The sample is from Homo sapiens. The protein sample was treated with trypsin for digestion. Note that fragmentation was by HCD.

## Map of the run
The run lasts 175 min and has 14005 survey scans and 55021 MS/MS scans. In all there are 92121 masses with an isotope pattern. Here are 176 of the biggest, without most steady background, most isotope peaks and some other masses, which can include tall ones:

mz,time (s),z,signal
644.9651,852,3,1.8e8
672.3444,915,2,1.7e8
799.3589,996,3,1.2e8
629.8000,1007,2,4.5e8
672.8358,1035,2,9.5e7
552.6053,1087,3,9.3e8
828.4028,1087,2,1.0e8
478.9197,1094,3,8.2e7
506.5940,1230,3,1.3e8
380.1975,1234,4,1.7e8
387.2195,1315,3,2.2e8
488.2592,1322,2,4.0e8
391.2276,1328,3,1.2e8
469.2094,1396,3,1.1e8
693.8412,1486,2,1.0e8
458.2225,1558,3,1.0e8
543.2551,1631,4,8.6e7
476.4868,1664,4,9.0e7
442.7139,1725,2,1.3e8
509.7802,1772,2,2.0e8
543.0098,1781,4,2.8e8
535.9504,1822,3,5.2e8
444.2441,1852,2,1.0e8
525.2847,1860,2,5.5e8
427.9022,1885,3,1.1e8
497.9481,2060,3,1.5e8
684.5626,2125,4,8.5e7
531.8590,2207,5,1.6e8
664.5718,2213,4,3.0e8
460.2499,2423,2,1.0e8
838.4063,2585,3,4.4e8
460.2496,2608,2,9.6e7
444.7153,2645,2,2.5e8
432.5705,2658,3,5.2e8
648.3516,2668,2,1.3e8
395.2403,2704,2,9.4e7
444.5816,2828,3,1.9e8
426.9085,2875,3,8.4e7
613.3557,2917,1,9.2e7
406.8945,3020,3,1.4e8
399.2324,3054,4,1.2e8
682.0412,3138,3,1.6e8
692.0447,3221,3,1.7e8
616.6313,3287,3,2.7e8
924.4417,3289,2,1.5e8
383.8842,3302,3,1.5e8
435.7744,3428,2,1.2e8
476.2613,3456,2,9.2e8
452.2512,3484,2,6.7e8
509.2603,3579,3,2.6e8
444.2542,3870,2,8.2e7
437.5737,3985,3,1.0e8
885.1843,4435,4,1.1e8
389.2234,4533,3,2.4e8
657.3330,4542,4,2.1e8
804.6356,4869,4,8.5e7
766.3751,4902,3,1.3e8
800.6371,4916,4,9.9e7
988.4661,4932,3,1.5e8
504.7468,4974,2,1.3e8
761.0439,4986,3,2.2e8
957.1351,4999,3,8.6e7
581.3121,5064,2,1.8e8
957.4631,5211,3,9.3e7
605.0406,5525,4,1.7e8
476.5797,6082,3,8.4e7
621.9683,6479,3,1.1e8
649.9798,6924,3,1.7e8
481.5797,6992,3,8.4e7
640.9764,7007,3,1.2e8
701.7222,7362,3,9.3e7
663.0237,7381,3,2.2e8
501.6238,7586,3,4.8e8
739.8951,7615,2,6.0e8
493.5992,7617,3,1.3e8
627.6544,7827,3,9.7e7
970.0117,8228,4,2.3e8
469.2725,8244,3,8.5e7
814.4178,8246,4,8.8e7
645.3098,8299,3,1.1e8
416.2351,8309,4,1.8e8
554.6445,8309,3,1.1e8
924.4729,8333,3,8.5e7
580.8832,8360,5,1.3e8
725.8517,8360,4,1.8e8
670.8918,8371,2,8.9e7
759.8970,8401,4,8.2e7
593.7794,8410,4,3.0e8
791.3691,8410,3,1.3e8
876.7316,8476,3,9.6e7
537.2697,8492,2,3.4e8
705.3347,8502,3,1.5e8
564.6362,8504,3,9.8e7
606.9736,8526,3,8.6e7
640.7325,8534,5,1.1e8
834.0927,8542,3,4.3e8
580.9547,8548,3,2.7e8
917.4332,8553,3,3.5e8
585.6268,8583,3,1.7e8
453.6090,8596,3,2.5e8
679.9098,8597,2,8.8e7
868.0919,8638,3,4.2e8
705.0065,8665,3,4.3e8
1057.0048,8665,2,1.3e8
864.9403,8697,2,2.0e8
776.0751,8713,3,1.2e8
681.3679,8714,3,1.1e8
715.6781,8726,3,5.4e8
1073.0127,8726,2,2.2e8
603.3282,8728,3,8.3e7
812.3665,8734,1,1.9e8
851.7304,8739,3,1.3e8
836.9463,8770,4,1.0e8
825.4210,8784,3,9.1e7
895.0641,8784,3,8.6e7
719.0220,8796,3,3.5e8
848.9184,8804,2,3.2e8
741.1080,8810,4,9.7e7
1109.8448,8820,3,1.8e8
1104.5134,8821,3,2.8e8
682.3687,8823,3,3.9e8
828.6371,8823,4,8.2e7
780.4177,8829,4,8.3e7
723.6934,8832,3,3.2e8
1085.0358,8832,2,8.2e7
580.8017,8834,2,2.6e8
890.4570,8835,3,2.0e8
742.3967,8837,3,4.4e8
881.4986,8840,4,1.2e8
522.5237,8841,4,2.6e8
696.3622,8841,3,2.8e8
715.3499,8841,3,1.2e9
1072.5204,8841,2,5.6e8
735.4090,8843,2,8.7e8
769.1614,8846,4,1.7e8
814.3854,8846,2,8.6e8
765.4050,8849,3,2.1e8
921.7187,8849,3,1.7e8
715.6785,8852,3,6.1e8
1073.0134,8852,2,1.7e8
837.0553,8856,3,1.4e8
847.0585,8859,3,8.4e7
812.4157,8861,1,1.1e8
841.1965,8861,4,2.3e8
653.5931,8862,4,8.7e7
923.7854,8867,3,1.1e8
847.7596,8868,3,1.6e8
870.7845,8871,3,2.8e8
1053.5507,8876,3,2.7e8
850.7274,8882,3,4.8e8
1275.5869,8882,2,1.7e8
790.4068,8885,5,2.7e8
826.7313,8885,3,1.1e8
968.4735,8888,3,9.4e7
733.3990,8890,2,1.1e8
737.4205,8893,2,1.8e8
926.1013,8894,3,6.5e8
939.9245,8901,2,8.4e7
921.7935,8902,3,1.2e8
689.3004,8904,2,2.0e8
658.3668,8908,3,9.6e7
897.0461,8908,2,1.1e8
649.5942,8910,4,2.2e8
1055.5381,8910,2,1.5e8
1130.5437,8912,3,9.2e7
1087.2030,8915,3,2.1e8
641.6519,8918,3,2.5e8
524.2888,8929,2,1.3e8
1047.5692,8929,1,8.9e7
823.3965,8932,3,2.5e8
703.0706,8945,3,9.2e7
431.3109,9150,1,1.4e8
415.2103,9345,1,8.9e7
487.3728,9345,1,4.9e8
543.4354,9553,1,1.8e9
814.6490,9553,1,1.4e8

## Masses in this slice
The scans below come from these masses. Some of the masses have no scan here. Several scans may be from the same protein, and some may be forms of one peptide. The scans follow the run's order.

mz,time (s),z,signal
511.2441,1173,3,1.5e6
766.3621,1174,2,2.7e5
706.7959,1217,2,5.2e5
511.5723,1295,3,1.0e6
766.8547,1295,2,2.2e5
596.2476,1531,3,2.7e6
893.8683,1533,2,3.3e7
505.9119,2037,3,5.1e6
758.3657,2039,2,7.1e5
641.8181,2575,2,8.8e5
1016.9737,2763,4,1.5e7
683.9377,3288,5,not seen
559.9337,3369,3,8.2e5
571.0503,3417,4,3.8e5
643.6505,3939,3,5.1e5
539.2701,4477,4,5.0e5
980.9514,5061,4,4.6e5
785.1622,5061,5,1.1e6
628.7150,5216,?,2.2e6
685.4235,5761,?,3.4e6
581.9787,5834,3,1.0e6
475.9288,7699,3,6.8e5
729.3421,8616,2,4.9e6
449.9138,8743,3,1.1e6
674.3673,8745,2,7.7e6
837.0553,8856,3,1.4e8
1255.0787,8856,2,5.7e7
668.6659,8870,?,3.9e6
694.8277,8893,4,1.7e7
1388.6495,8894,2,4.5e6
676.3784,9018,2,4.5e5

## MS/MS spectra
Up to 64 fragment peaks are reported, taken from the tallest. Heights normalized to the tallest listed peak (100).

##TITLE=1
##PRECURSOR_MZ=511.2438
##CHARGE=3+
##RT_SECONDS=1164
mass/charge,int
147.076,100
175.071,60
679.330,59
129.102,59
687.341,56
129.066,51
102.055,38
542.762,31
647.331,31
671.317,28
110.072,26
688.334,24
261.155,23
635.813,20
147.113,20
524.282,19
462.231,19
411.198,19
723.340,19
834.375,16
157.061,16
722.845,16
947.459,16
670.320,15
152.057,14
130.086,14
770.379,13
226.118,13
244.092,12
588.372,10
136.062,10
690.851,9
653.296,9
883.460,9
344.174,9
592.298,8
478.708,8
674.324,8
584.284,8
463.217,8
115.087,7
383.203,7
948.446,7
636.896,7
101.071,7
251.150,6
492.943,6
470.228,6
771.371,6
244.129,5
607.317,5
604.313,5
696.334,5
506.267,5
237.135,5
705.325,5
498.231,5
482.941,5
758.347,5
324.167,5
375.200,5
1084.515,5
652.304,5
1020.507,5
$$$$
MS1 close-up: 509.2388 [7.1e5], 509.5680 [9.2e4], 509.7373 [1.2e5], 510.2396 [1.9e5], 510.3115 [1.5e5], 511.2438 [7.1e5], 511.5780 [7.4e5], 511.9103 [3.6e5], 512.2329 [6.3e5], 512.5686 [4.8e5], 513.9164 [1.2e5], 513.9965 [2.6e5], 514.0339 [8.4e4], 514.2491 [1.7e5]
Proposed sequence: SSSSVHLM(ox)PQSNNK, 99%
Source protein: Calcium/calmodulin-dependent protein kinase type II subunit gamma (CAMK2G, Q13555)
What each peak is: [(147.113, "y1"), (261.155, "y2"), (375.200, "y3"), (462.231, "y4"), (687.341, "y6"), (344.174, "y6 2+"), (834.375, "y7"), (947.459, "y8"), (1084.515, "y9"), (542.762, "y9 2+"), (592.298, "y10 2+"), (635.813, "y11 2+"), (679.330, "y12 2+"), (722.845, "y13 2+"), (175.071, "b2"), (129.102, "y1-H2O"), (130.086, "y1-NH3"), (244.129, "y2-NH3"), (670.320, "y6-NH3"), (770.379, "y7-CH4SO"), (883.460, "y8-CH4SO"), (647.331, "y12-CH4SO 2+"), (690.851, "y13-CH4SO 2+"), (157.061, "b2-H2O"), (244.092, "b3-H2O"), (147.076, "a2"), (226.118, "int PQ"), (237.135, "int VH"), (251.150, "int HL"), (324.167, "int SVH"), (411.198, "int SSVH"), (101.071, "imm Q"), (110.072, "imm H")]

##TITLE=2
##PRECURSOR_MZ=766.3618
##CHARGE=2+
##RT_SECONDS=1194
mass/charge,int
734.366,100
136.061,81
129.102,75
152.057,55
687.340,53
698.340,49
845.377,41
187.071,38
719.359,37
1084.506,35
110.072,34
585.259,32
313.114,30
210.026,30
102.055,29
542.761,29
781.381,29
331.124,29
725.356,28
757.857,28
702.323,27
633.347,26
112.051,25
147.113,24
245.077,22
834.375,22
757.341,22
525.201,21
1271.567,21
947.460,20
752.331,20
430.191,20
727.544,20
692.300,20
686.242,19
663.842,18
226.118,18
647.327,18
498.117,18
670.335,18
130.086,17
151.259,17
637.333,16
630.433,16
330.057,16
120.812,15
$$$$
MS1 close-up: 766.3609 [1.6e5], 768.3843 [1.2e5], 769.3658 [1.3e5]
Same neutral mass as scan 1, at another charge. Shared peaks include scan 1's y1, y6, y7, y8, y9 and y9 2+.
Proposed sequence: SSSSVHLM(ox)PQSNNK, 90%
Source protein: Calcium/calmodulin-dependent protein kinase type II subunit gamma (CAMK2G, Q13555)
What each peak is: [(147.113, "y1"), (687.340, "y6"), (834.375, "y7"), (947.460, "y8"), (1084.506, "y9"), (542.761, "y9 2+"), (585.259, "b6"), (698.340, "b7"), (845.377, "b8"), (1271.567, "b12"), (129.102, "y1-H2O"), (130.086, "y1-NH3"), (331.124, "b4-H2O"), (430.191, "b5-H2O"), (781.381, "b8-CH4SO"), (757.857, "precursor-NH3 2+"), (110.072, "imm H")]

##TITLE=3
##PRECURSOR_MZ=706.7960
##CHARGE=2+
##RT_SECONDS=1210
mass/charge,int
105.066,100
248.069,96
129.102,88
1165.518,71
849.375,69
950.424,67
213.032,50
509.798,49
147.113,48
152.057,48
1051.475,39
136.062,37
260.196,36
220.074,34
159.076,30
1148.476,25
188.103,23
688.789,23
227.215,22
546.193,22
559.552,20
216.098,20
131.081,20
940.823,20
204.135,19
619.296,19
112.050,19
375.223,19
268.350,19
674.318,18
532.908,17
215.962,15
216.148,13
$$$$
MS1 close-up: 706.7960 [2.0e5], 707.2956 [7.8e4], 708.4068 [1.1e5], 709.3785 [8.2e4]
Proposed sequence: SC(cam)NTTTEDEDLK, 99%
Source protein: Calcium/calmodulin-dependent protein kinase type II subunit gamma (CAMK2G, Q13555)
What each peak is: [(147.113, "y1"), (260.196, "y2"), (375.223, "y3"), (619.296, "y5"), (849.375, "y7"), (950.424, "y8"), (1051.475, "y9"), (1165.518, "y10"), (248.069, "b2"), (129.102, "y1-H2O"), (546.193, "b5-H2O"), (220.074, "a2"), (188.103, "int NT-CO"), (216.098, "int NT")]

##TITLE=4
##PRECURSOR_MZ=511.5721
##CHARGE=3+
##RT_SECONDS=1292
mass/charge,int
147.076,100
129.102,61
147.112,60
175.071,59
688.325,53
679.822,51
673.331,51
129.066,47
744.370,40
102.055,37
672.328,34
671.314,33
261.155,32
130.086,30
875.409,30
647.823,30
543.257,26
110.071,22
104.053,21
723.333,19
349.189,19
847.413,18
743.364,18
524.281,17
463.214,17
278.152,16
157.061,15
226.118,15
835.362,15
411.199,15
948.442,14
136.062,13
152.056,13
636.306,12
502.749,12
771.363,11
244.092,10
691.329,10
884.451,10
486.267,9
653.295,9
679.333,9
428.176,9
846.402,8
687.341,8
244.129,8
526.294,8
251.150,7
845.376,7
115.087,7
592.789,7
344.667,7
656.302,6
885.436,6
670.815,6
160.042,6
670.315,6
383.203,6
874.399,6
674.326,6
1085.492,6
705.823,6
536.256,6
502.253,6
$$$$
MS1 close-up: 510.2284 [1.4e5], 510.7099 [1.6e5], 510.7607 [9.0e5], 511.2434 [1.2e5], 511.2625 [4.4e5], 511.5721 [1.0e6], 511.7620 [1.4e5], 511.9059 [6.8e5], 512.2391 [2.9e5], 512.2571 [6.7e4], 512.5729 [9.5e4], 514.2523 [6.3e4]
Against scan 1, this peptide measures about 0.98 Da heavier. The peaks in common include scan 1's b2, y1 and y2. Shifted by that mass, divided by the ion's charge: scan 1's y4 to 463.214, y6 to 688.325, y6 2+ to 344.667, y7 to 835.362, y8 to 948.442.
Proposed sequence: SSSSVHLM(ox)PQSN(deam)NK, 90%
Source protein: Calcium/calmodulin-dependent protein kinase type II subunit gamma (CAMK2G, Q13555)
What each peak is: [(147.112, "y1"), (261.155, "y2"), (463.214, "y4"), (688.325, "y6"), (344.667, "y6 2+"), (835.362, "y7"), (948.442, "y8"), (1085.492, "y9"), (543.257, "y9 2+"), (592.789, "y10 2+"), (636.306, "y11 2+"), (679.822, "y12 2+"), (723.333, "y13 2+"), (175.071, "b2"), (845.376, "b8"), (129.102, "y1-H2O"), (130.086, "y1-NH3"), (244.129, "y2-NH3"), (670.315, "y6-H2O"), (771.363, "y7-CH4SO"), (884.451, "y8-CH4SO"), (647.823, "y12-CH4SO 2+"), (670.815, "y12-H2O 2+"), (671.314, "y12-NH3 2+"), (157.061, "b2-H2O"), (244.092, "b3-H2O"), (147.076, "a2"), (226.118, "int PQ"), (251.150, "int HL"), (411.199, "int SSVH"), (428.176, "int PQSN(deam)"), (104.053, "imm M"), (110.071, "imm H")]

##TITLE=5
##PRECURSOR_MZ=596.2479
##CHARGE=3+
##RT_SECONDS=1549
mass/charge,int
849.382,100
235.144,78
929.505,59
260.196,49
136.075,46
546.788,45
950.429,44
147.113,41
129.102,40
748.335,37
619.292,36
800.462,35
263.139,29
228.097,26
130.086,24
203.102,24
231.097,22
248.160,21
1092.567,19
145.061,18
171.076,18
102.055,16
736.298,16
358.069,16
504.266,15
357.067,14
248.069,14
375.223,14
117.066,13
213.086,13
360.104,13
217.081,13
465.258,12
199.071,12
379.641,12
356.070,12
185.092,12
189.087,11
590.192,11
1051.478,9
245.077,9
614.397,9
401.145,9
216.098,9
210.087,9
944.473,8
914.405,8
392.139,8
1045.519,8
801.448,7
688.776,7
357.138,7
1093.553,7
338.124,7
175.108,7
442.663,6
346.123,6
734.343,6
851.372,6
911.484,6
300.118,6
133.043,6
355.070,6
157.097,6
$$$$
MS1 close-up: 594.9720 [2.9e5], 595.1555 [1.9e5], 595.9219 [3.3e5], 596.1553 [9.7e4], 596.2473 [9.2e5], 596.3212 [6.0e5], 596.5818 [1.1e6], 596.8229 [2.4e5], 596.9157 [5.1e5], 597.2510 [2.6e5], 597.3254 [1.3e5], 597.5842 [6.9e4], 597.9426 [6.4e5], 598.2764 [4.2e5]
Against scan 3, this peptide measures about 374.14 Da heavier. Shared peaks include scan 3's y1, y2, y3, y5, y7, y8 and y9.
Proposed sequence: GSTESC(cam)NTTTEDEDLK, 99%
Source protein: Calcium/calmodulin-dependent protein kinase type II subunit gamma (CAMK2G, Q13555)
What each peak is: [(147.113, "y1"), (260.196, "y2"), (375.223, "y3"), (504.266, "y4"), (619.292, "y5"), (748.335, "y6"), (849.382, "y7"), (950.429, "y8"), (1051.478, "y9"), (145.061, "b2"), (129.102, "y1-H2O"), (130.086, "y1-NH3"), (228.097, "b3-H2O"), (357.138, "b4-H2O"), (117.066, "a2"), (346.123, "int TED"), (360.104, "int DED"), (102.055, "imm E"), (133.043, "imm C(cam)")]

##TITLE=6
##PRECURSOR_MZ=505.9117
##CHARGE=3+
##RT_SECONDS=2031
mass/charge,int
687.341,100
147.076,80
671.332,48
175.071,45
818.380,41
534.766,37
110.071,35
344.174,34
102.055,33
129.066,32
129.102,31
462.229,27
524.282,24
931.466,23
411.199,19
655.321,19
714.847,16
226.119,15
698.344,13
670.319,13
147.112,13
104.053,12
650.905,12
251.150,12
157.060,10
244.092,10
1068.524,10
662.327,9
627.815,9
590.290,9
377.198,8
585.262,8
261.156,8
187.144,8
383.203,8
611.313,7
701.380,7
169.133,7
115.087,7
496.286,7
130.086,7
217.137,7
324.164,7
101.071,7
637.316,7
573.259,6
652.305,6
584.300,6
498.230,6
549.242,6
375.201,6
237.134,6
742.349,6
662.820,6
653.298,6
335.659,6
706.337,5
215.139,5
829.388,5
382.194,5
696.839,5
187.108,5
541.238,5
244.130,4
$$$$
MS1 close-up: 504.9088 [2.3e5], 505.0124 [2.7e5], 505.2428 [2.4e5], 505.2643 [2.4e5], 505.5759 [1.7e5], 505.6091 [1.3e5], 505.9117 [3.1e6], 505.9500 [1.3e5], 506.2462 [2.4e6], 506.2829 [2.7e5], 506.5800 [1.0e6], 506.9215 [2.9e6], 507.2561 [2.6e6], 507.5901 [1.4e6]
Against scan 2, the neutral mass is about 16.00 Da lighter. Shared peaks include scan 2's b6, b7, y1 and y6. Shifted by that mass, divided by the ion's charge: that scan's b8 to 829.388, y7 to 818.380, y8 to 931.466, y9 to 1068.524, y9 2+ to 534.766.
Proposed sequence: SSSSVHLMPQSNNK, 99%
Source protein: Calcium/calmodulin-dependent protein kinase type II subunit gamma (CAMK2G, Q13555)
What each peak is: [(147.112, "y1"), (261.156, "y2"), (375.201, "y3"), (462.229, "y4"), (590.290, "y5"), (687.341, "y6"), (344.174, "y6 2+"), (818.380, "y7"), (931.466, "y8"), (1068.524, "y9"), (534.766, "y9 2+"), (584.300, "y10 2+"), (627.815, "y11 2+"), (671.332, "y12 2+"), (714.847, "y13 2+"), (175.071, "b2"), (585.262, "b6"), (698.344, "b7"), (829.388, "b8"), (129.102, "y1-H2O"), (130.086, "y1-NH3"), (244.130, "y2-NH3"), (573.259, "y5-NH3"), (670.319, "y6-NH3"), (335.659, "y6-NH3 2+"), (662.327, "y12-H2O 2+"), (662.820, "y12-NH3 2+"), (706.337, "y13-NH3 2+"), (157.060, "b2-H2O"), (244.092, "b3-H2O"), (147.076, "a2"), (187.108, "int SV"), (226.119, "int PQ"), (237.134, "int VH"), (251.150, "int HL"), (324.164, "int SVH"), (411.199, "int SSVH"), (541.238, "int PQSNN"), (101.071, "imm Q"), (104.053, "imm M"), (110.071, "imm H")]

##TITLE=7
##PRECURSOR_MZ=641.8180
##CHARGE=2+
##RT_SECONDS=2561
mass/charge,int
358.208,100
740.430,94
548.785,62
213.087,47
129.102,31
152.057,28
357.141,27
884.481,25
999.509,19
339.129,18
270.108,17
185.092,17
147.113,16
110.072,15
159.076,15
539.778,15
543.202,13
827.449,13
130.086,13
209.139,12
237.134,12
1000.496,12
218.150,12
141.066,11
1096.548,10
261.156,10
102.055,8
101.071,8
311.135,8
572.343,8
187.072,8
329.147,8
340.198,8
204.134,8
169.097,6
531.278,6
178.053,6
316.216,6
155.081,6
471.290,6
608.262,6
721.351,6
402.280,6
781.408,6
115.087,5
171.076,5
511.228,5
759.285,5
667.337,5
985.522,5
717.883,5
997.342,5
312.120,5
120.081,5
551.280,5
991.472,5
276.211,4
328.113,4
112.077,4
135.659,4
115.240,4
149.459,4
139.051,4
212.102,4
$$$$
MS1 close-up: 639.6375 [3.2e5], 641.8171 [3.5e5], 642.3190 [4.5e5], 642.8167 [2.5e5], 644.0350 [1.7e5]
Proposed sequence: ADPDGSPATLPGGK, 99%
Source protein: APC membrane recruitment protein 2 (AMER2, Q8N7J2)
What each peak is: [(147.113, "y1"), (204.134, "y2"), (261.156, "y3"), (358.208, "y4"), (471.290, "y5"), (572.343, "y6"), (740.430, "y8"), (884.481, "y10"), (999.509, "y11"), (548.785, "y12 2+"), (187.072, "b2"), (543.202, "b6"), (129.102, "y1-H2O"), (130.086, "y1-NH3"), (340.198, "y4-H2O"), (539.778, "y12-H2O 2+"), (159.076, "a2"), (155.081, "int PG"), (169.097, "int PA"), (185.092, "int SP"), (212.102, "int PGG"), (213.087, "int DP"), (270.108, "int PDG"), (328.113, "int DPD"), (357.141, "int PDGS")]

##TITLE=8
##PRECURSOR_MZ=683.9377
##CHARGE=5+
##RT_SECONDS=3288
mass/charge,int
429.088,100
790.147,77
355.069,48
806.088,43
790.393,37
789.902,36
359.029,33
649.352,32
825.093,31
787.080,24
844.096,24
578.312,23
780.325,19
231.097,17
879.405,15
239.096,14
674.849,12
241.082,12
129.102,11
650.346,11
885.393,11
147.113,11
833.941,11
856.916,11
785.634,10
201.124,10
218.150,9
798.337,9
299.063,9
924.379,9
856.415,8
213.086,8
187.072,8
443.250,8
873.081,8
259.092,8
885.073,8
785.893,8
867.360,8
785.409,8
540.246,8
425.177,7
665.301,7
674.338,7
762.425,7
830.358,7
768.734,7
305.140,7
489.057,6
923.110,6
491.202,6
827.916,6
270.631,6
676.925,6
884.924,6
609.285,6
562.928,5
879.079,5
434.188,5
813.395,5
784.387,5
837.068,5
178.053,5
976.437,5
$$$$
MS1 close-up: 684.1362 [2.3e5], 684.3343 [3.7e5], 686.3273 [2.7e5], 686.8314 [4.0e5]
Proposed sequence: EEPRGGGDSGGGGGGRPNPGPPRAAGPGGGSLASSSVAK isolated at M+1, 85%; else none of these, 15%
Source protein: APC membrane recruitment protein 2 (AMER2, Q8N7J2)
What each peak is: [(147.113, "y1"), (218.150, "y2"), (578.312, "y6"), (649.352, "y7"), (762.425, "y8"), (785.409, "y18 2+"), (833.941, "y19 2+"), (787.080, "y27 3+"), (806.088, "y28 3+"), (825.093, "y29 3+"), (844.096, "y30 3+"), (259.092, "b2"), (798.337, "b8"), (837.068, "b29 3+"), (885.073, "b31 3+"), (129.102, "y1-H2O"), (201.124, "y2-NH3"), (241.082, "b2-H2O"), (305.140, "b6-NH3 2+"), (665.301, "b7-H2O"), (780.325, "b8-H2O"), (867.360, "b9-H2O"), (434.188, "b9-H2O 2+"), (924.379, "b10-H2O"), (491.202, "b11-H2O 2+"), (231.097, "a2")]

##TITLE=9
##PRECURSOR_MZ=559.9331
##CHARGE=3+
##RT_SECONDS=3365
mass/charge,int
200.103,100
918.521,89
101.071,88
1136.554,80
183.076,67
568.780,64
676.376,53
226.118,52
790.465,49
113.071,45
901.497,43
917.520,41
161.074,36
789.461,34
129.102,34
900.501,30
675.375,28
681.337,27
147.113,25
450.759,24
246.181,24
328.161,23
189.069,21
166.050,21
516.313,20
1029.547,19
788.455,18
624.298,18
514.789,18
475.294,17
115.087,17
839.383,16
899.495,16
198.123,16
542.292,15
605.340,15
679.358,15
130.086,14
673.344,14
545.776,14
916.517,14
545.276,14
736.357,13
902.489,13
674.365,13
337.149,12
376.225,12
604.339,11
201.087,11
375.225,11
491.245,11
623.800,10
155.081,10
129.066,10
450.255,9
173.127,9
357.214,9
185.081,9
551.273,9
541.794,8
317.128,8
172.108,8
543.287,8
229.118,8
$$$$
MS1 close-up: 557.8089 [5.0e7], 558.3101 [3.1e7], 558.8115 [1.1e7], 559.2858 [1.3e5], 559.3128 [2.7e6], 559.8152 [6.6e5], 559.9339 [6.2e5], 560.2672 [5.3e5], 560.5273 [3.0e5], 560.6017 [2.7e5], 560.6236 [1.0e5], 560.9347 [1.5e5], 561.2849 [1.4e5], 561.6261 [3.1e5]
Proposed sequence: GMQPQPSLC(cam)SSAMRK, 90%
Source protein: Calcium/calmodulin-dependent protein kinase type II subunit gamma (CAMK2G, Q13555)
What each peak is: [(147.113, "y1"), (679.358, "y6"), (839.383, "y7"), (1136.554, "y10"), (568.780, "y10 2+"), (681.337, "y12 2+"), (189.069, "b2"), (317.128, "b3"), (129.102, "y1-H2O"), (130.086, "y1-NH3"), (623.800, "y11-H2O 2+"), (624.298, "y11-NH3 2+"), (736.357, "y13-H2O 2+"), (161.074, "a2"), (101.071, "imm Q")]

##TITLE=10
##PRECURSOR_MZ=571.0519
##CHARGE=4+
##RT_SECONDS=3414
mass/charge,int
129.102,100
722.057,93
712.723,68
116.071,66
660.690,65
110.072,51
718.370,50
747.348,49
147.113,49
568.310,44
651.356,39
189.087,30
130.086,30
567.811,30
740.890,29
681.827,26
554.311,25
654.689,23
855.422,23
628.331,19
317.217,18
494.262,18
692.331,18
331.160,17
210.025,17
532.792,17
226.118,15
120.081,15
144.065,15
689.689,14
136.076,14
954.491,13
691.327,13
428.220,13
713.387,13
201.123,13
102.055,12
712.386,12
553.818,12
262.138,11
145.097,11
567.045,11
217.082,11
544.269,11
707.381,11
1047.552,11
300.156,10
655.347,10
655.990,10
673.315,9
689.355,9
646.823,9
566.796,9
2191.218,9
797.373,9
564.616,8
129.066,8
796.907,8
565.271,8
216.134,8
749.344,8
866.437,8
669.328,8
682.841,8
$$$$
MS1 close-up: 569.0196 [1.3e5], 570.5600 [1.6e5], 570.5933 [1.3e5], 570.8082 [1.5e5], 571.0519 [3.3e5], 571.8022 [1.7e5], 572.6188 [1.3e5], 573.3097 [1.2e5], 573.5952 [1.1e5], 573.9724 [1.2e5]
Proposed sequence: KSDGGVKEPQTTVVHNATDGIK, 98%
Source protein: a variant or close relative of Calcium/calmodulin-dependent protein kinase type II subunit gamma (CAMK2G, Q13555)
What each peak is: [(147.113, "y1"), (317.217, "y3"), (718.370, "y7"), (855.422, "y8"), (428.220, "y8 2+"), (954.491, "y9"), (628.331, "y12 2+"), (740.890, "y14 2+"), (494.262, "y14 3+"), (689.355, "y20 3+"), (216.134, "b2"), (331.160, "b3"), (544.269, "b6"), (300.156, "b9 3+"), (129.102, "y1-H2O"), (130.086, "y1-NH3"), (796.907, "y15-NH3 2+"), (655.347, "b7-NH3"), (866.437, "b17-NH3 2+"), (566.796, "precursor-NH3 4+"), (102.055, "imm E"), (110.072, "imm H"), (567.045, "precursor-NH3 4+ iso1"), (689.689, "y20 3+ iso1")]

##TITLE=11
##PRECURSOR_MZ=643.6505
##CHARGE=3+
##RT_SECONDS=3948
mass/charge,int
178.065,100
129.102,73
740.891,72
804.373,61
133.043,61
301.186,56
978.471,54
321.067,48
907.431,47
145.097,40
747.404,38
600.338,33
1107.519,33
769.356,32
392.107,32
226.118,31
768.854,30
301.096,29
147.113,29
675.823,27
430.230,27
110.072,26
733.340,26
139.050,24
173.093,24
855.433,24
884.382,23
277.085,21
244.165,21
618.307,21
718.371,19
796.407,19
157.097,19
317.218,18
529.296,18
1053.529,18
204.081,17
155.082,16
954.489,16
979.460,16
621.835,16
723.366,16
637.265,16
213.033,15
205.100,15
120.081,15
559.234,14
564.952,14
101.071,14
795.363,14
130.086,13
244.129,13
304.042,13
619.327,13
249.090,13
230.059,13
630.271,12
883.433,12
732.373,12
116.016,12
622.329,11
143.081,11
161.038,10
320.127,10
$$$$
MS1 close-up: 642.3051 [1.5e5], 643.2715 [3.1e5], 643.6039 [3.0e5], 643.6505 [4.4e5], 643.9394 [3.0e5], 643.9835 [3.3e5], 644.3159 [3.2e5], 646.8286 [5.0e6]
Proposed sequence: TAM(ox)EPQTTVVHNATDGIK, 90%
Source protein: Calcium/calmodulin-dependent protein kinase type II subunit gamma (CAMK2G, Q13555)
What each peak is: [(147.113, "y1"), (317.218, "y3"), (718.371, "y7"), (855.433, "y8"), (954.489, "y9"), (740.891, "y14 2+"), (173.093, "b2"), (320.127, "b3"), (129.102, "y1-H2O"), (130.086, "y1-NH3"), (619.327, "y12-H2O 2+"), (732.373, "y14-NH3 2+"), (796.407, "y15-H2O 2+"), (155.082, "b2-H2O"), (145.097, "a2"), (430.230, "int QTTV"), (101.071, "imm Q"), (110.072, "imm H")]

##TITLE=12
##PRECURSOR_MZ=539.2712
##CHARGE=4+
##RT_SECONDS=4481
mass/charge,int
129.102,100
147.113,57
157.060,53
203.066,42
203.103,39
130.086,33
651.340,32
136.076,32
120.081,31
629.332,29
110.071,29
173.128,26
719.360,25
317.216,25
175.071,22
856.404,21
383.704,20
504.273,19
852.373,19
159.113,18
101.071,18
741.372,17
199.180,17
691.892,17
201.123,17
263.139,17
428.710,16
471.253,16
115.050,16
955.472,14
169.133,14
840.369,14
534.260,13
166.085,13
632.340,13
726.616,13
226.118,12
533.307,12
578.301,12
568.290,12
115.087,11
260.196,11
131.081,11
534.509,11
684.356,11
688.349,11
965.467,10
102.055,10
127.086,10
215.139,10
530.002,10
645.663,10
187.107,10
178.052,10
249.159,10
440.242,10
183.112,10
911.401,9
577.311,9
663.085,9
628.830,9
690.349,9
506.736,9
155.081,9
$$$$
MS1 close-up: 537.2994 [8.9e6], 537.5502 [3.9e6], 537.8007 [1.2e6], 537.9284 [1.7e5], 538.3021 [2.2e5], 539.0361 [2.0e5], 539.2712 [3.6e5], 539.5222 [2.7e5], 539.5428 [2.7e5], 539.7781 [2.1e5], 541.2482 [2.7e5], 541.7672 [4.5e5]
Proposed sequence: SDGGVKEPQTTVVHN(deam)ATDGIK, 90%
Source protein: a variant or close relative of Calcium/calmodulin-dependent protein kinase type II subunit gamma (CAMK2G, Q13555)
What each peak is: [(147.113, "y1"), (260.196, "y2"), (317.216, "y3"), (159.113, "y3 2+"), (719.360, "y7"), (856.404, "y8"), (428.710, "y8 2+"), (955.472, "y9"), (578.301, "y11 2+"), (628.830, "y12 2+"), (741.372, "y14 2+"), (632.340, "y18 3+"), (651.340, "y19 3+"), (203.066, "b2"), (129.102, "y1-H2O"), (130.086, "y1-NH3"), (684.356, "y13-NH3 2+"), (175.071, "a2"), (101.071, "imm Q"), (102.055, "imm E"), (110.071, "imm H")]

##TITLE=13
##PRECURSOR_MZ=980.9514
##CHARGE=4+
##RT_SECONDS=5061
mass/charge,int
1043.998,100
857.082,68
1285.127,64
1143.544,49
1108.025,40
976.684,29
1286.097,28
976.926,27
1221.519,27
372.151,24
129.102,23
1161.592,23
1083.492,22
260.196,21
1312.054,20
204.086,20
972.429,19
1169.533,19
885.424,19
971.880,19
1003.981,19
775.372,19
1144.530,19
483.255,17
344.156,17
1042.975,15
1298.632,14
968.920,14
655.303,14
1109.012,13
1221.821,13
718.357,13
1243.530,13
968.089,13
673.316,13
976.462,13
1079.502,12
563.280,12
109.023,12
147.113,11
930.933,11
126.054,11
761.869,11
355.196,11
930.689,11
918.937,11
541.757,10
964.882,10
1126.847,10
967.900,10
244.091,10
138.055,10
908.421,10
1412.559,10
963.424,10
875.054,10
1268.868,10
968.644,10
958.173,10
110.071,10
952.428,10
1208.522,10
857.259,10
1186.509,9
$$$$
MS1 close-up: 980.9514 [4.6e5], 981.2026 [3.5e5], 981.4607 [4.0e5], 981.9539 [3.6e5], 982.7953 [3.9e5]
Compared with scan 12, this peptide measures about 1766.72 Da heavier. The peaks in common include scan 12's y1 and y2. Moved by the same mass, divided by the ion's charge: that scan's y8 2+ to 1312.054 (y24 2+ here).
Proposed sequence: SDGGVKEPQTTVVHNATDGIKGSTESC(cam)NTTTEDEDLK, 90%
Source protein: a variant or close relative of Calcium/calmodulin-dependent protein kinase type II subunit gamma (CAMK2G, Q13555)
What each peak is: [(147.113, "y1"), (260.196, "y2"), (1412.559, "y12"), (1042.975, "y19 2+"), (1186.509, "y22 2+"), (1243.530, "y23 2+"), (1312.054, "y24 2+"), (875.054, "y24 3+"), (1083.492, "y30 3+"), (673.316, "b7"), (718.357, "b14 2+"), (775.372, "b15 2+"), (918.937, "b18 2+"), (1003.981, "b20 2+"), (1298.632, "b26 2+"), (129.102, "y1-H2O"), (655.303, "b7-H2O"), (541.757, "b11-H2O 2+"), (976.462, "precursor-H2O 4+"), (976.684, "precursor-NH3 4+"), (355.196, "int KEP"), (483.255, "int KEPQ"), (110.071, "imm H"), (976.926, "precursor-NH3 4+ iso1")]

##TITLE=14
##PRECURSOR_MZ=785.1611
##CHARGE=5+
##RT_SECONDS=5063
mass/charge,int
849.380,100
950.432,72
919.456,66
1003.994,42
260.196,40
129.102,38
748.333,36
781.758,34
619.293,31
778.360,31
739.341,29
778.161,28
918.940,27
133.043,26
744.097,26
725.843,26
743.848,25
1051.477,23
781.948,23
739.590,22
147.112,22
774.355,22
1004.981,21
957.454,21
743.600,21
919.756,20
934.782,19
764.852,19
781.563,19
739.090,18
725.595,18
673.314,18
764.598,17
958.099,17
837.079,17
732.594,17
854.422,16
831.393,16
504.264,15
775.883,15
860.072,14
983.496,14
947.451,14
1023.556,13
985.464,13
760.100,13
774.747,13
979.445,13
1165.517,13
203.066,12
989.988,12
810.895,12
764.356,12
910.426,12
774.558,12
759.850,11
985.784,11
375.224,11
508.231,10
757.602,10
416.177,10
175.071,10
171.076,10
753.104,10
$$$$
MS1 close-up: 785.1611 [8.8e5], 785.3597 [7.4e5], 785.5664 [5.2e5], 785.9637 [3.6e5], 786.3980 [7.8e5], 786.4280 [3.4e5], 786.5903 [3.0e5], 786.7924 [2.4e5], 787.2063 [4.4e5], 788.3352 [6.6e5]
Proposed sequence: SDGGVKEPQTTVVHNATDGIKGSTESC(cam)NTTTEDEDLK isolated at M+1, 90%; else SDGGVKEPQTTVVHNATDGIKGSTESC(cam)N(deam)TTTEDEDLK, 5%
The extra dalton could be deamidation or an isotope peak.
Source protein: a variant or close relative of Calcium/calmodulin-dependent protein kinase type II subunit gamma (CAMK2G, Q13555)
What each peak is (best match): [(147.112, "y1"), (260.196, "y2"), (375.224, "y3"), (504.264, "y4"), (619.293, "y5"), (748.333, "y6"), (849.380, "y7"), (950.432, "y8"), (1051.477, "y9"), (1165.517, "y10"), (203.066, "b2"), (416.177, "b5"), (673.314, "b7"), (810.895, "b16 2+"), (918.940, "b18 2+"), (947.451, "b19 2+"), (1003.994, "b20 2+"), (837.079, "b25 3+"), (957.454, "b28 3+"), (129.102, "y1-H2O"), (910.426, "b18-NH3 2+"), (175.071, "a2"), (781.563, "precursor-NH3 5+"), (133.043, "imm C(cam)"), (781.758, "precursor-NH3 5+ iso1")]

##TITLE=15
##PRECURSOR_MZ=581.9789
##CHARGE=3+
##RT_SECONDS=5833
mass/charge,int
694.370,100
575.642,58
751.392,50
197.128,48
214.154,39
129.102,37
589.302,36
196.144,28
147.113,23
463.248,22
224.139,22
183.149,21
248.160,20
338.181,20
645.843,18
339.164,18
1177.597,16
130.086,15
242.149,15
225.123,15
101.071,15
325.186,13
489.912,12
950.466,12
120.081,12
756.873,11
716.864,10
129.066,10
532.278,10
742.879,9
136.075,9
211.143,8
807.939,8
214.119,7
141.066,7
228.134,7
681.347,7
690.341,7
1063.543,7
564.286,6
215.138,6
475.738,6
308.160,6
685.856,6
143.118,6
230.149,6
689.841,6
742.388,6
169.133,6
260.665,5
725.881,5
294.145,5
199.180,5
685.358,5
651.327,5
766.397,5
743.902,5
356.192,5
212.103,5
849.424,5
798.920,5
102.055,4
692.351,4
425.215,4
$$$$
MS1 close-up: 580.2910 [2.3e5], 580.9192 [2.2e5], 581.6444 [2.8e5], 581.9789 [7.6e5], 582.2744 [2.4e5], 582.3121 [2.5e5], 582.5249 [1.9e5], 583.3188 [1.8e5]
Proposed sequence: QLNPINLTERGC(cam)VTK isolated at M+1, 99%
Source protein: RNA 3'-terminal phosphate cyclase (RTCA, O00442)
What each peak is: [(147.113, "y1"), (248.160, "y2"), (849.424, "y7"), (425.215, "y7 2+"), (950.466, "y8"), (475.738, "y8 2+"), (532.278, "y9 2+"), (1177.597, "y10"), (589.302, "y10 2+"), (645.843, "y11 2+"), (694.370, "y12 2+"), (463.248, "y12 3+"), (751.392, "y13 2+"), (807.939, "y14 2+"), (242.149, "b2"), (356.192, "b3"), (129.102, "y1-H2O"), (130.086, "y1-NH3"), (230.149, "y2-H2O"), (685.358, "y12-H2O 2+"), (685.856, "y12-NH3 2+"), (742.388, "y13-H2O 2+"), (742.879, "y13-NH3 2+"), (224.139, "b2-H2O"), (225.123, "b2-NH3"), (338.181, "b3-H2O"), (339.164, "b3-NH3"), (689.841, "b12-H2O 2+"), (690.341, "b12-NH3 2+"), (101.071, "a1"), (214.154, "a2"), (575.642, "precursor-H2O 3+"), (183.149, "int PI-CO"), (197.128, "int LT-H2O"), (211.143, "int PI"), (212.103, "int NP"), (215.138, "int LT"), (228.134, "int LN"), (325.186, "int LNP"), (102.055, "imm E")]

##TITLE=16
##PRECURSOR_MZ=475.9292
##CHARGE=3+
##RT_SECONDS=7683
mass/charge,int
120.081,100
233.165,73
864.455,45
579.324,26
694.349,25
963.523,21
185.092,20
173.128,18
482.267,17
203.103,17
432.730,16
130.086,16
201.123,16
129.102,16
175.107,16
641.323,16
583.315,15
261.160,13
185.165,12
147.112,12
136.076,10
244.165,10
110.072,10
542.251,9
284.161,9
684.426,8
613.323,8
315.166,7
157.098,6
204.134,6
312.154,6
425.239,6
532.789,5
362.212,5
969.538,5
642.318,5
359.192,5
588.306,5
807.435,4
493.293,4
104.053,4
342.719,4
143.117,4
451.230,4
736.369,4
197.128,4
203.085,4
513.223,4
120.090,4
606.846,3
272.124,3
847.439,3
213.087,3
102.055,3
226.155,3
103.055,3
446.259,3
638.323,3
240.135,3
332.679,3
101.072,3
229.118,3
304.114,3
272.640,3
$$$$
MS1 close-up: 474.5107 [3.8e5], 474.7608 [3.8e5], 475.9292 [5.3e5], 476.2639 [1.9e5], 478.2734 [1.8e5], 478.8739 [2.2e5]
Proposed sequence: FITTVGIDFREK, 99%
Source protein: Ras-related protein Rab-27B (RAB27B, O00194) (or a close relative)
What each peak is: [(147.112, "y1"), (579.324, "y4"), (694.349, "y5"), (807.435, "y6"), (864.455, "y7"), (432.730, "y7 2+"), (963.523, "y8"), (482.267, "y8 2+"), (532.789, "y9 2+"), (583.315, "y10 2+"), (261.160, "b2"), (129.102, "y1-H2O"), (130.086, "y1-NH3"), (233.165, "a2"), (157.098, "int VG"), (173.128, "int TV-CO"), (175.107, "int TT-CO"), (185.092, "int TT-H2O"), (201.123, "int TV"), (203.103, "int TT"), (229.118, "int ID"), (359.192, "int TTVG"), (102.055, "imm E"), (120.081, "imm F")]

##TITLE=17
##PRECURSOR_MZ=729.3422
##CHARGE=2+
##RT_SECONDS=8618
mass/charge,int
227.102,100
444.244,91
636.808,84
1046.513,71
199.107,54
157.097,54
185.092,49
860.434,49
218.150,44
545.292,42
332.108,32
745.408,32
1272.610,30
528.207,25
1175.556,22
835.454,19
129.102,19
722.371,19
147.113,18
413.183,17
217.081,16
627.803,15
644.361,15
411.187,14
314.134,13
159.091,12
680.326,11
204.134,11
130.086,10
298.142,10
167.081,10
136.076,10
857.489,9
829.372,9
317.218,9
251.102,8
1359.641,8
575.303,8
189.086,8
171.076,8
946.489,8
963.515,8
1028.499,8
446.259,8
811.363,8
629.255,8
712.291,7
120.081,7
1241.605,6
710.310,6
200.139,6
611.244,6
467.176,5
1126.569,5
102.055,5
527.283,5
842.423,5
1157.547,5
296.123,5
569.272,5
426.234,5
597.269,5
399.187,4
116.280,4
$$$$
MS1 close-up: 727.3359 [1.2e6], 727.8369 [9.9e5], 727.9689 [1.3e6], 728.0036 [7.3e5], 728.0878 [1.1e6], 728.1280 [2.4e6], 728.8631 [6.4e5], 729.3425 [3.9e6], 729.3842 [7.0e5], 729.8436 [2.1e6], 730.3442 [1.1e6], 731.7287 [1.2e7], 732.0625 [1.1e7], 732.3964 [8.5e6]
Proposed sequence: TDDYQLFEELGK, 99%
Source protein: Calcium/calmodulin-dependent protein kinase type II subunit gamma (CAMK2G, Q13555)
What each peak is: [(147.113, "y1"), (204.134, "y2"), (317.218, "y3"), (446.259, "y4"), (575.303, "y5"), (722.371, "y6"), (835.454, "y7"), (963.515, "y8"), (1126.569, "y9"), (1241.605, "y10"), (217.081, "b2"), (332.108, "b3"), (129.102, "y1-H2O"), (130.086, "y1-NH3"), (946.489, "y8-NH3"), (189.086, "a2"), (102.055, "imm E"), (120.081, "imm F"), (136.076, "imm Y")]

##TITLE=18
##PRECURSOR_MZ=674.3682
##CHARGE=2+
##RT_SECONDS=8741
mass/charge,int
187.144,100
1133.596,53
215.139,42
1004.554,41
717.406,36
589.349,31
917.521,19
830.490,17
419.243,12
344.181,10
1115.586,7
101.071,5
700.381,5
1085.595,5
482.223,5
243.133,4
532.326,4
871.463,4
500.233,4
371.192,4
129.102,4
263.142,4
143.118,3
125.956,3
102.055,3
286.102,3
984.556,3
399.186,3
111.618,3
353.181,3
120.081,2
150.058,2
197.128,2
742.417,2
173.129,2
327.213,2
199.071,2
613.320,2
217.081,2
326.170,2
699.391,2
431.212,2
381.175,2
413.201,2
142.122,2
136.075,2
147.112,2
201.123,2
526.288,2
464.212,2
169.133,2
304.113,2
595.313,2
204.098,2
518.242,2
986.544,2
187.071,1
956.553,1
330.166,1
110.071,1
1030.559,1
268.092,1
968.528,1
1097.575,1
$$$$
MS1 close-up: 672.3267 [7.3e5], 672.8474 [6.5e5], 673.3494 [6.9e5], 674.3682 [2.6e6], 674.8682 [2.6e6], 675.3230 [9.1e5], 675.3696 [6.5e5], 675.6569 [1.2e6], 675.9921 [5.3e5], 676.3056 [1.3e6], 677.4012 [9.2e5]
Proposed sequence: TLESSIQGLRIM, 99%
Source protein: Actin-related protein 2/3 complex subunit 1A (ARPC1A, Q92747)
What each peak is: [(150.058, "y1"), (263.142, "y2"), (419.243, "y3"), (532.326, "y4"), (589.349, "y5"), (717.406, "y6"), (830.490, "y7"), (917.521, "y8"), (1004.554, "y9"), (1133.596, "y10"), (215.139, "b2"), (344.181, "b3"), (431.212, "b4"), (518.242, "b5"), (1085.595, "b10"), (700.381, "y6-NH3"), (986.544, "y9-H2O"), (1115.586, "y10-H2O"), (197.128, "b2-H2O"), (326.170, "b3-H2O"), (413.201, "b4-H2O"), (500.233, "b5-H2O"), (613.320, "b6-H2O"), (187.144, "a2"), (173.129, "int SI-CO"), (199.071, "int ES-H2O"), (201.123, "int SI"), (217.081, "int ES"), (243.133, "int LE"), (286.102, "int ESS-H2O"), (304.113, "int ESS"), (327.213, "int GLR"), (330.166, "int LES"), (101.071, "imm Q"), (102.055, "imm E")]

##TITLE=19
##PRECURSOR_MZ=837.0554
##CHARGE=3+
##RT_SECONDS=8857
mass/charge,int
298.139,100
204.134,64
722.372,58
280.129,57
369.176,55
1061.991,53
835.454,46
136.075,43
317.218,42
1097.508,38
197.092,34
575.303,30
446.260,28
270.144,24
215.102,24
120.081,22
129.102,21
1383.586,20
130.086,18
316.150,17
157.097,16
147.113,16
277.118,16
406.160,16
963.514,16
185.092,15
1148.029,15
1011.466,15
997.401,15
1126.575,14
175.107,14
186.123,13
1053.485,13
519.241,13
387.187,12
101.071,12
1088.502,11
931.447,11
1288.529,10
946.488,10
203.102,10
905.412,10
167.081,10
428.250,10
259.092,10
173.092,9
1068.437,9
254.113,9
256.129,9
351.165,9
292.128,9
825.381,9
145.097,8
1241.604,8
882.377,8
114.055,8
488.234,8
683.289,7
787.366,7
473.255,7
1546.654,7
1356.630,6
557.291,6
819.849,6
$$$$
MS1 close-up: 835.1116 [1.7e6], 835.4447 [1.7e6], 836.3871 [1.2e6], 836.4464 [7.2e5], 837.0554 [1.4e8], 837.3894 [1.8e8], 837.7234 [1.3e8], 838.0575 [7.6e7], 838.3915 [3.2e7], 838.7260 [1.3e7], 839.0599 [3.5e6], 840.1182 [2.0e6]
Against scan 17, the neutral mass is about 1051.47 Da heavier. The peaks in common include that scan's y3, y4, y5, y6, y7, y8, y9 and y10. Shifted by that mass: scan 17's b3 to 1383.586 (b12 here).
Proposed sequence: (ac)-ATTATC(cam)TRFTDDYQLFEELGK, 99%
Source protein: Calcium/calmodulin-dependent protein kinase type II subunit gamma (CAMK2G, Q13555)
What each peak is: [(147.113, "y1"), (204.134, "y2"), (317.218, "y3"), (446.260, "y4"), (575.303, "y5"), (722.372, "y6"), (835.454, "y7"), (963.514, "y8"), (1126.575, "y9"), (1241.604, "y10"), (1356.630, "y11"), (931.447, "y15 2+"), (1011.466, "y16 2+"), (1061.991, "y17 2+"), (1097.508, "y18 2+"), (1148.029, "y19 2+"), (114.055, "b1"), (215.102, "b2"), (316.150, "b3"), (387.187, "b4"), (488.234, "b5"), (905.412, "b8"), (1383.586, "b12"), (1546.654, "b13"), (129.102, "y1-H2O"), (130.086, "y1-NH3"), (186.123, "y2-H2O"), (428.250, "y4-H2O"), (557.291, "y5-H2O"), (946.488, "y8-NH3"), (473.255, "y8-H2O 2+"), (1053.485, "y17-NH3 2+"), (1088.502, "y18-H2O 2+"), (197.092, "b2-H2O"), (298.139, "b3-H2O"), (369.176, "b4-H2O"), (683.289, "b12-H2O 2+"), (145.097, "int TA-CO"), (173.092, "int TA"), (175.107, "int TT-CO"), (185.092, "int TT-H2O"), (203.102, "int TT"), (259.092, "int EE"), (277.118, "int FE"), (292.128, "int YQ"), (406.160, "int FEE"), (519.241, "int LFEE"), (101.071, "imm Q"), (120.081, "imm F"), (136.075, "imm Y")]

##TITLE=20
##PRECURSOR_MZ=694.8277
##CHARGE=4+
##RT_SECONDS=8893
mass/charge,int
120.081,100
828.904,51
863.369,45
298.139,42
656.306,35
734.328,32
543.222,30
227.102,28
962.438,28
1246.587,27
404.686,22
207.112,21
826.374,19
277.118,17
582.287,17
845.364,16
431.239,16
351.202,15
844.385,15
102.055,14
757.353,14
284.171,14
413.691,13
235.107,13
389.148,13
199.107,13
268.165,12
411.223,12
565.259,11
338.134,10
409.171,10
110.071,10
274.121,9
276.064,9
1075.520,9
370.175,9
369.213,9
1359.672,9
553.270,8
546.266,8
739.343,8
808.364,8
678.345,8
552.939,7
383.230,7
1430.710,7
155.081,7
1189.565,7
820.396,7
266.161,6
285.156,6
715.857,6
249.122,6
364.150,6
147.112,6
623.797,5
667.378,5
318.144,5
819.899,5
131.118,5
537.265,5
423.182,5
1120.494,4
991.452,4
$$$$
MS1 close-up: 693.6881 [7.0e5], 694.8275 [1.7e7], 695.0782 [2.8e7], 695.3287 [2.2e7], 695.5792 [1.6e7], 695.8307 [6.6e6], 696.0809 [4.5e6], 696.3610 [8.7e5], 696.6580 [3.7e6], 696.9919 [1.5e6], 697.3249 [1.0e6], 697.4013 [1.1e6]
Proposed sequence: IC(cam)DPGLTSFEPEALGNLVEGMDFHK, 99%
Source protein: Calcium/calmodulin-dependent protein kinase type II subunit gamma (CAMK2G, Q13555)
What each peak is: [(147.112, "y1"), (284.171, "y2"), (431.239, "y3"), (546.266, "y4"), (734.328, "y6"), (863.369, "y7"), (962.438, "y8"), (1075.520, "y9"), (1189.565, "y10"), (1246.587, "y11"), (623.797, "y11 2+"), (1359.672, "y12"), (1430.710, "y13"), (715.857, "y13 2+"), (828.904, "y15 2+"), (552.939, "y15 3+"), (274.121, "b2"), (389.148, "b3"), (543.222, "b5"), (656.306, "b6"), (757.353, "b7"), (844.385, "b8"), (991.452, "b9"), (1120.494, "b10"), (266.161, "y2-H2O"), (845.364, "y7-H2O"), (423.182, "y7-H2O 2+"), (819.899, "y15-H2O 2+"), (820.396, "y15-NH3 2+"), (739.343, "b7-H2O"), (826.374, "b8-H2O"), (155.081, "int PG"), (199.107, "int EP-CO"), (207.112, "int SF-CO"), (227.102, "int EP"), (235.107, "int SF"), (249.122, "int FE-CO"), (268.165, "int PGL"), (276.064, "int C(cam)D"), (277.118, "int FE"), (285.156, "int LGN"), (298.139, "int PEA"), (364.150, "int SFE"), (369.213, "int PGLT"), (411.223, "int PEAL"), (582.287, "int PEALGN"), (102.055, "imm E"), (110.071, "imm H"), (120.081, "imm F"), (553.270, "y15 3+ iso1")]

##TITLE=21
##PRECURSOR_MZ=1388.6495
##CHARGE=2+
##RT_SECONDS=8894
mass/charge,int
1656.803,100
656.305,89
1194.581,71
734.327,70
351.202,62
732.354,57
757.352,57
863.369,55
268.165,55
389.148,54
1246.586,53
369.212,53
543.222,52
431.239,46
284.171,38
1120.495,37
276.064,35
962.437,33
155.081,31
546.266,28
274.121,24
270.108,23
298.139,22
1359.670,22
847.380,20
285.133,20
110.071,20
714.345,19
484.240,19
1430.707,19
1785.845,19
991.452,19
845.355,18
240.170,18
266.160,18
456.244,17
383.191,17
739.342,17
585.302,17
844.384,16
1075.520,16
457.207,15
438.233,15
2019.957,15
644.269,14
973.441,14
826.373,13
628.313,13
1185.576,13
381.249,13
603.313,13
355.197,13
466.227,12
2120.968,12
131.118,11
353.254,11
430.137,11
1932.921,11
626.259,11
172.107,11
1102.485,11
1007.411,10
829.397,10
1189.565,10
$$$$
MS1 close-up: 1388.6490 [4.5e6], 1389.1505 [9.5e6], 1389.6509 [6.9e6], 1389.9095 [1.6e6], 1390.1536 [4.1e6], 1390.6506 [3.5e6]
The same neutral mass as scan 20, at another charge and at about the same time. Shared peaks include that scan's y6, y7, y8, y9, y10, y11, y12 and y13.
Proposed sequence: IC(cam)DPGLTSFEPEALGNLVEGMDFHK, 99%
Source protein: Calcium/calmodulin-dependent protein kinase type II subunit gamma (CAMK2G, Q13555)
What each peak is: [(284.171, "y2"), (431.239, "y3"), (546.266, "y4"), (734.327, "y6"), (863.369, "y7"), (962.437, "y8"), (1075.520, "y9"), (1189.565, "y10"), (1246.586, "y11"), (1359.670, "y12"), (1430.707, "y13"), (1656.803, "y15"), (1785.845, "y16"), (1932.921, "y17"), (2019.957, "y18"), (1194.581, "y22 2+"), (274.121, "b2"), (389.148, "b3"), (543.222, "b5"), (656.305, "b6"), (757.352, "b7"), (844.384, "b8"), (991.452, "b9"), (1120.495, "b10"), (266.160, "y2-H2O"), (845.355, "y7-H2O"), (1185.576, "y22-H2O 2+"), (739.342, "b7-H2O"), (826.373, "b8-H2O"), (973.441, "b9-H2O"), (1102.485, "b10-H2O"), (628.313, "a6"), (155.081, "int PG"), (268.165, "int PGL"), (270.108, "int DPG"), (276.064, "int C(cam)D"), (285.133, "int FH"), (298.139, "int PEA"), (369.212, "int PGLT"), (383.191, "int DPGL"), (430.137, "int C(cam)DPG"), (456.244, "int NLVE"), (603.313, "int PGLTSF"), (110.071, "imm H")]

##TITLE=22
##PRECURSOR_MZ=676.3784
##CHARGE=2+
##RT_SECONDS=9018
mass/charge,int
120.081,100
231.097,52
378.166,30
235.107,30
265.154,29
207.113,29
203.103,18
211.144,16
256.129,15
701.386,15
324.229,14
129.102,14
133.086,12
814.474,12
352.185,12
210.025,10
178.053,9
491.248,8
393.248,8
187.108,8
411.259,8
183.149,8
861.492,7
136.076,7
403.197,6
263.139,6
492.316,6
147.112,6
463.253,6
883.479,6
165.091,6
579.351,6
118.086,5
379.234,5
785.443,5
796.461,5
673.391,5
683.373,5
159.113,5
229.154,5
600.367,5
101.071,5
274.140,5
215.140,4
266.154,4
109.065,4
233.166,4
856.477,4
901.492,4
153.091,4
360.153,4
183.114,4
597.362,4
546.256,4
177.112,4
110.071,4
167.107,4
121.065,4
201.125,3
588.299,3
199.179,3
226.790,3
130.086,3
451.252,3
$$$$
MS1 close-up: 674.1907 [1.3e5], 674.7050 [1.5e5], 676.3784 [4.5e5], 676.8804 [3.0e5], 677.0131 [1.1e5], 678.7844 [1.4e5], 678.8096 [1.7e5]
Proposed sequence: TEFLPLLSVSFV, 99%
Source protein: Actin-related protein 2/3 complex subunit 1A (ARPC1A, Q92747)
What each peak is: [(118.086, "y1"), (265.154, "y2"), (352.185, "y3"), (451.252, "y4"), (231.097, "b2"), (378.166, "b3"), (491.248, "b4"), (588.299, "b5"), (701.386, "b6"), (814.474, "b7"), (901.492, "b8"), (360.153, "b3-H2O"), (683.373, "b6-H2O"), (796.461, "b7-H2O"), (883.479, "b8-H2O"), (203.103, "a2"), (463.253, "a4"), (673.391, "a6"), (159.113, "int SV-CO"), (183.114, "int LS-H2O"), (183.149, "int LP-CO"), (187.108, "int SV"), (201.125, "int LS"), (207.113, "int SF-CO"), (211.144, "int LP"), (235.107, "int SF"), (256.129, "int SVS-H2O"), (274.140, "int SVS"), (324.229, "int LPL"), (411.259, "int PLLS"), (597.362, "int PLLSVS"), (120.081, "imm F")]

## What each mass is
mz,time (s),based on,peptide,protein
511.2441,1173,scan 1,SSSSVHLM(ox)PQSNNK,CAMK2G
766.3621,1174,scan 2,SSSSVHLM(ox)PQSNNK,CAMK2G
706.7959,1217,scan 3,SC(cam)NTTTEDEDLK,CAMK2G
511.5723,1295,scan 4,SSSSVHLM(ox)PQSN(deam)NK,CAMK2G
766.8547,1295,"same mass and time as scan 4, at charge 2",SSSSVHLM(ox)PQSN(deam)NK,CAMK2G
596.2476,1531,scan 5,GSTESC(cam)NTTTEDEDLK,CAMK2G
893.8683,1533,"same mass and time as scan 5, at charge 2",GSTESC(cam)NTTTEDEDLK,CAMK2G
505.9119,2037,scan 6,SSSSVHLMPQSNNK,CAMK2G
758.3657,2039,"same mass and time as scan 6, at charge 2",SSSSVHLMPQSNNK,CAMK2G
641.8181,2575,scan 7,ADPDGSPATLPGGK,AMER2
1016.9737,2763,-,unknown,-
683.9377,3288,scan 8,EEPRGGGDSGGGGGGRPNPGPPRAAGPGGGSLASSSVAK isolated at M+1,AMER2
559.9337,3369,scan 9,GMQPQPSLC(cam)SSAMRK,CAMK2G
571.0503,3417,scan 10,KSDGGVKEPQTTVVHNATDGIK,a variant or close relative of CAMK2G
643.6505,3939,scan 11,TAM(ox)EPQTTVVHNATDGIK,CAMK2G
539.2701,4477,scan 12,SDGGVKEPQTTVVHN(deam)ATDGIK,a variant or close relative of CAMK2G
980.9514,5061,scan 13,SDGGVKEPQTTVVHNATDGIKGSTESC(cam)NTTTEDEDLK,a variant or close relative of CAMK2G
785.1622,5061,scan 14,SDGGVKEPQTTVVHNATDGIKGSTESC(cam)NTTTEDEDLK isolated at M+1,a variant or close relative of CAMK2G
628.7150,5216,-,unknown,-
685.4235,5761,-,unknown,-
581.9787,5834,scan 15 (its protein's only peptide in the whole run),QLNPINLTERGC(cam)VTK isolated at M+1,RTCA (rests on one peptide)
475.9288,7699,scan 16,FITTVGIDFREK,RAB27B (or a close relative)
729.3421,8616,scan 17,TDDYQLFEELGK,CAMK2G
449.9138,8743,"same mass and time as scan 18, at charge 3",TLESSIQGLRIM,ARPC1A
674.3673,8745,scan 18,TLESSIQGLRIM,ARPC1A
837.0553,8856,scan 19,(ac)-ATTATC(cam)TRFTDDYQLFEELGK,CAMK2G
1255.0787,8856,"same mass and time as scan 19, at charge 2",(ac)-ATTATC(cam)TRFTDDYQLFEELGK,CAMK2G
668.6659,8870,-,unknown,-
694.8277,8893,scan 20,IC(cam)DPGLTSFEPEALGNLVEGMDFHK,CAMK2G
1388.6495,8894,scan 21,IC(cam)DPGLTSFEPEALGNLVEGMDFHK,CAMK2G
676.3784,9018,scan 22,TEFLPLLSVSFV,ARPC1A

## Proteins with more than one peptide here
- Scans 1, 2, 3, 4, 5, 6, 9, 10, 11, 12, 13, 14, 17, 19, 20 and 21: 11 peptides of Calcium/calmodulin-dependent protein kinase type II subunit gamma (CAMK2G, Q13555) or of its close relatives.
- Scans 7 and 8: 2 peptides of APC membrane recruitment protein 2 (AMER2, Q8N7J2). These scans cover residues 121-159 and 560-573 of its 671 residues.
- Scans 18 and 22: 2 peptides of Actin-related protein 2/3 complex subunit 1A (ARPC1A, Q92747). These scans cover residues 244-255 and 359-370 of its 370 residues.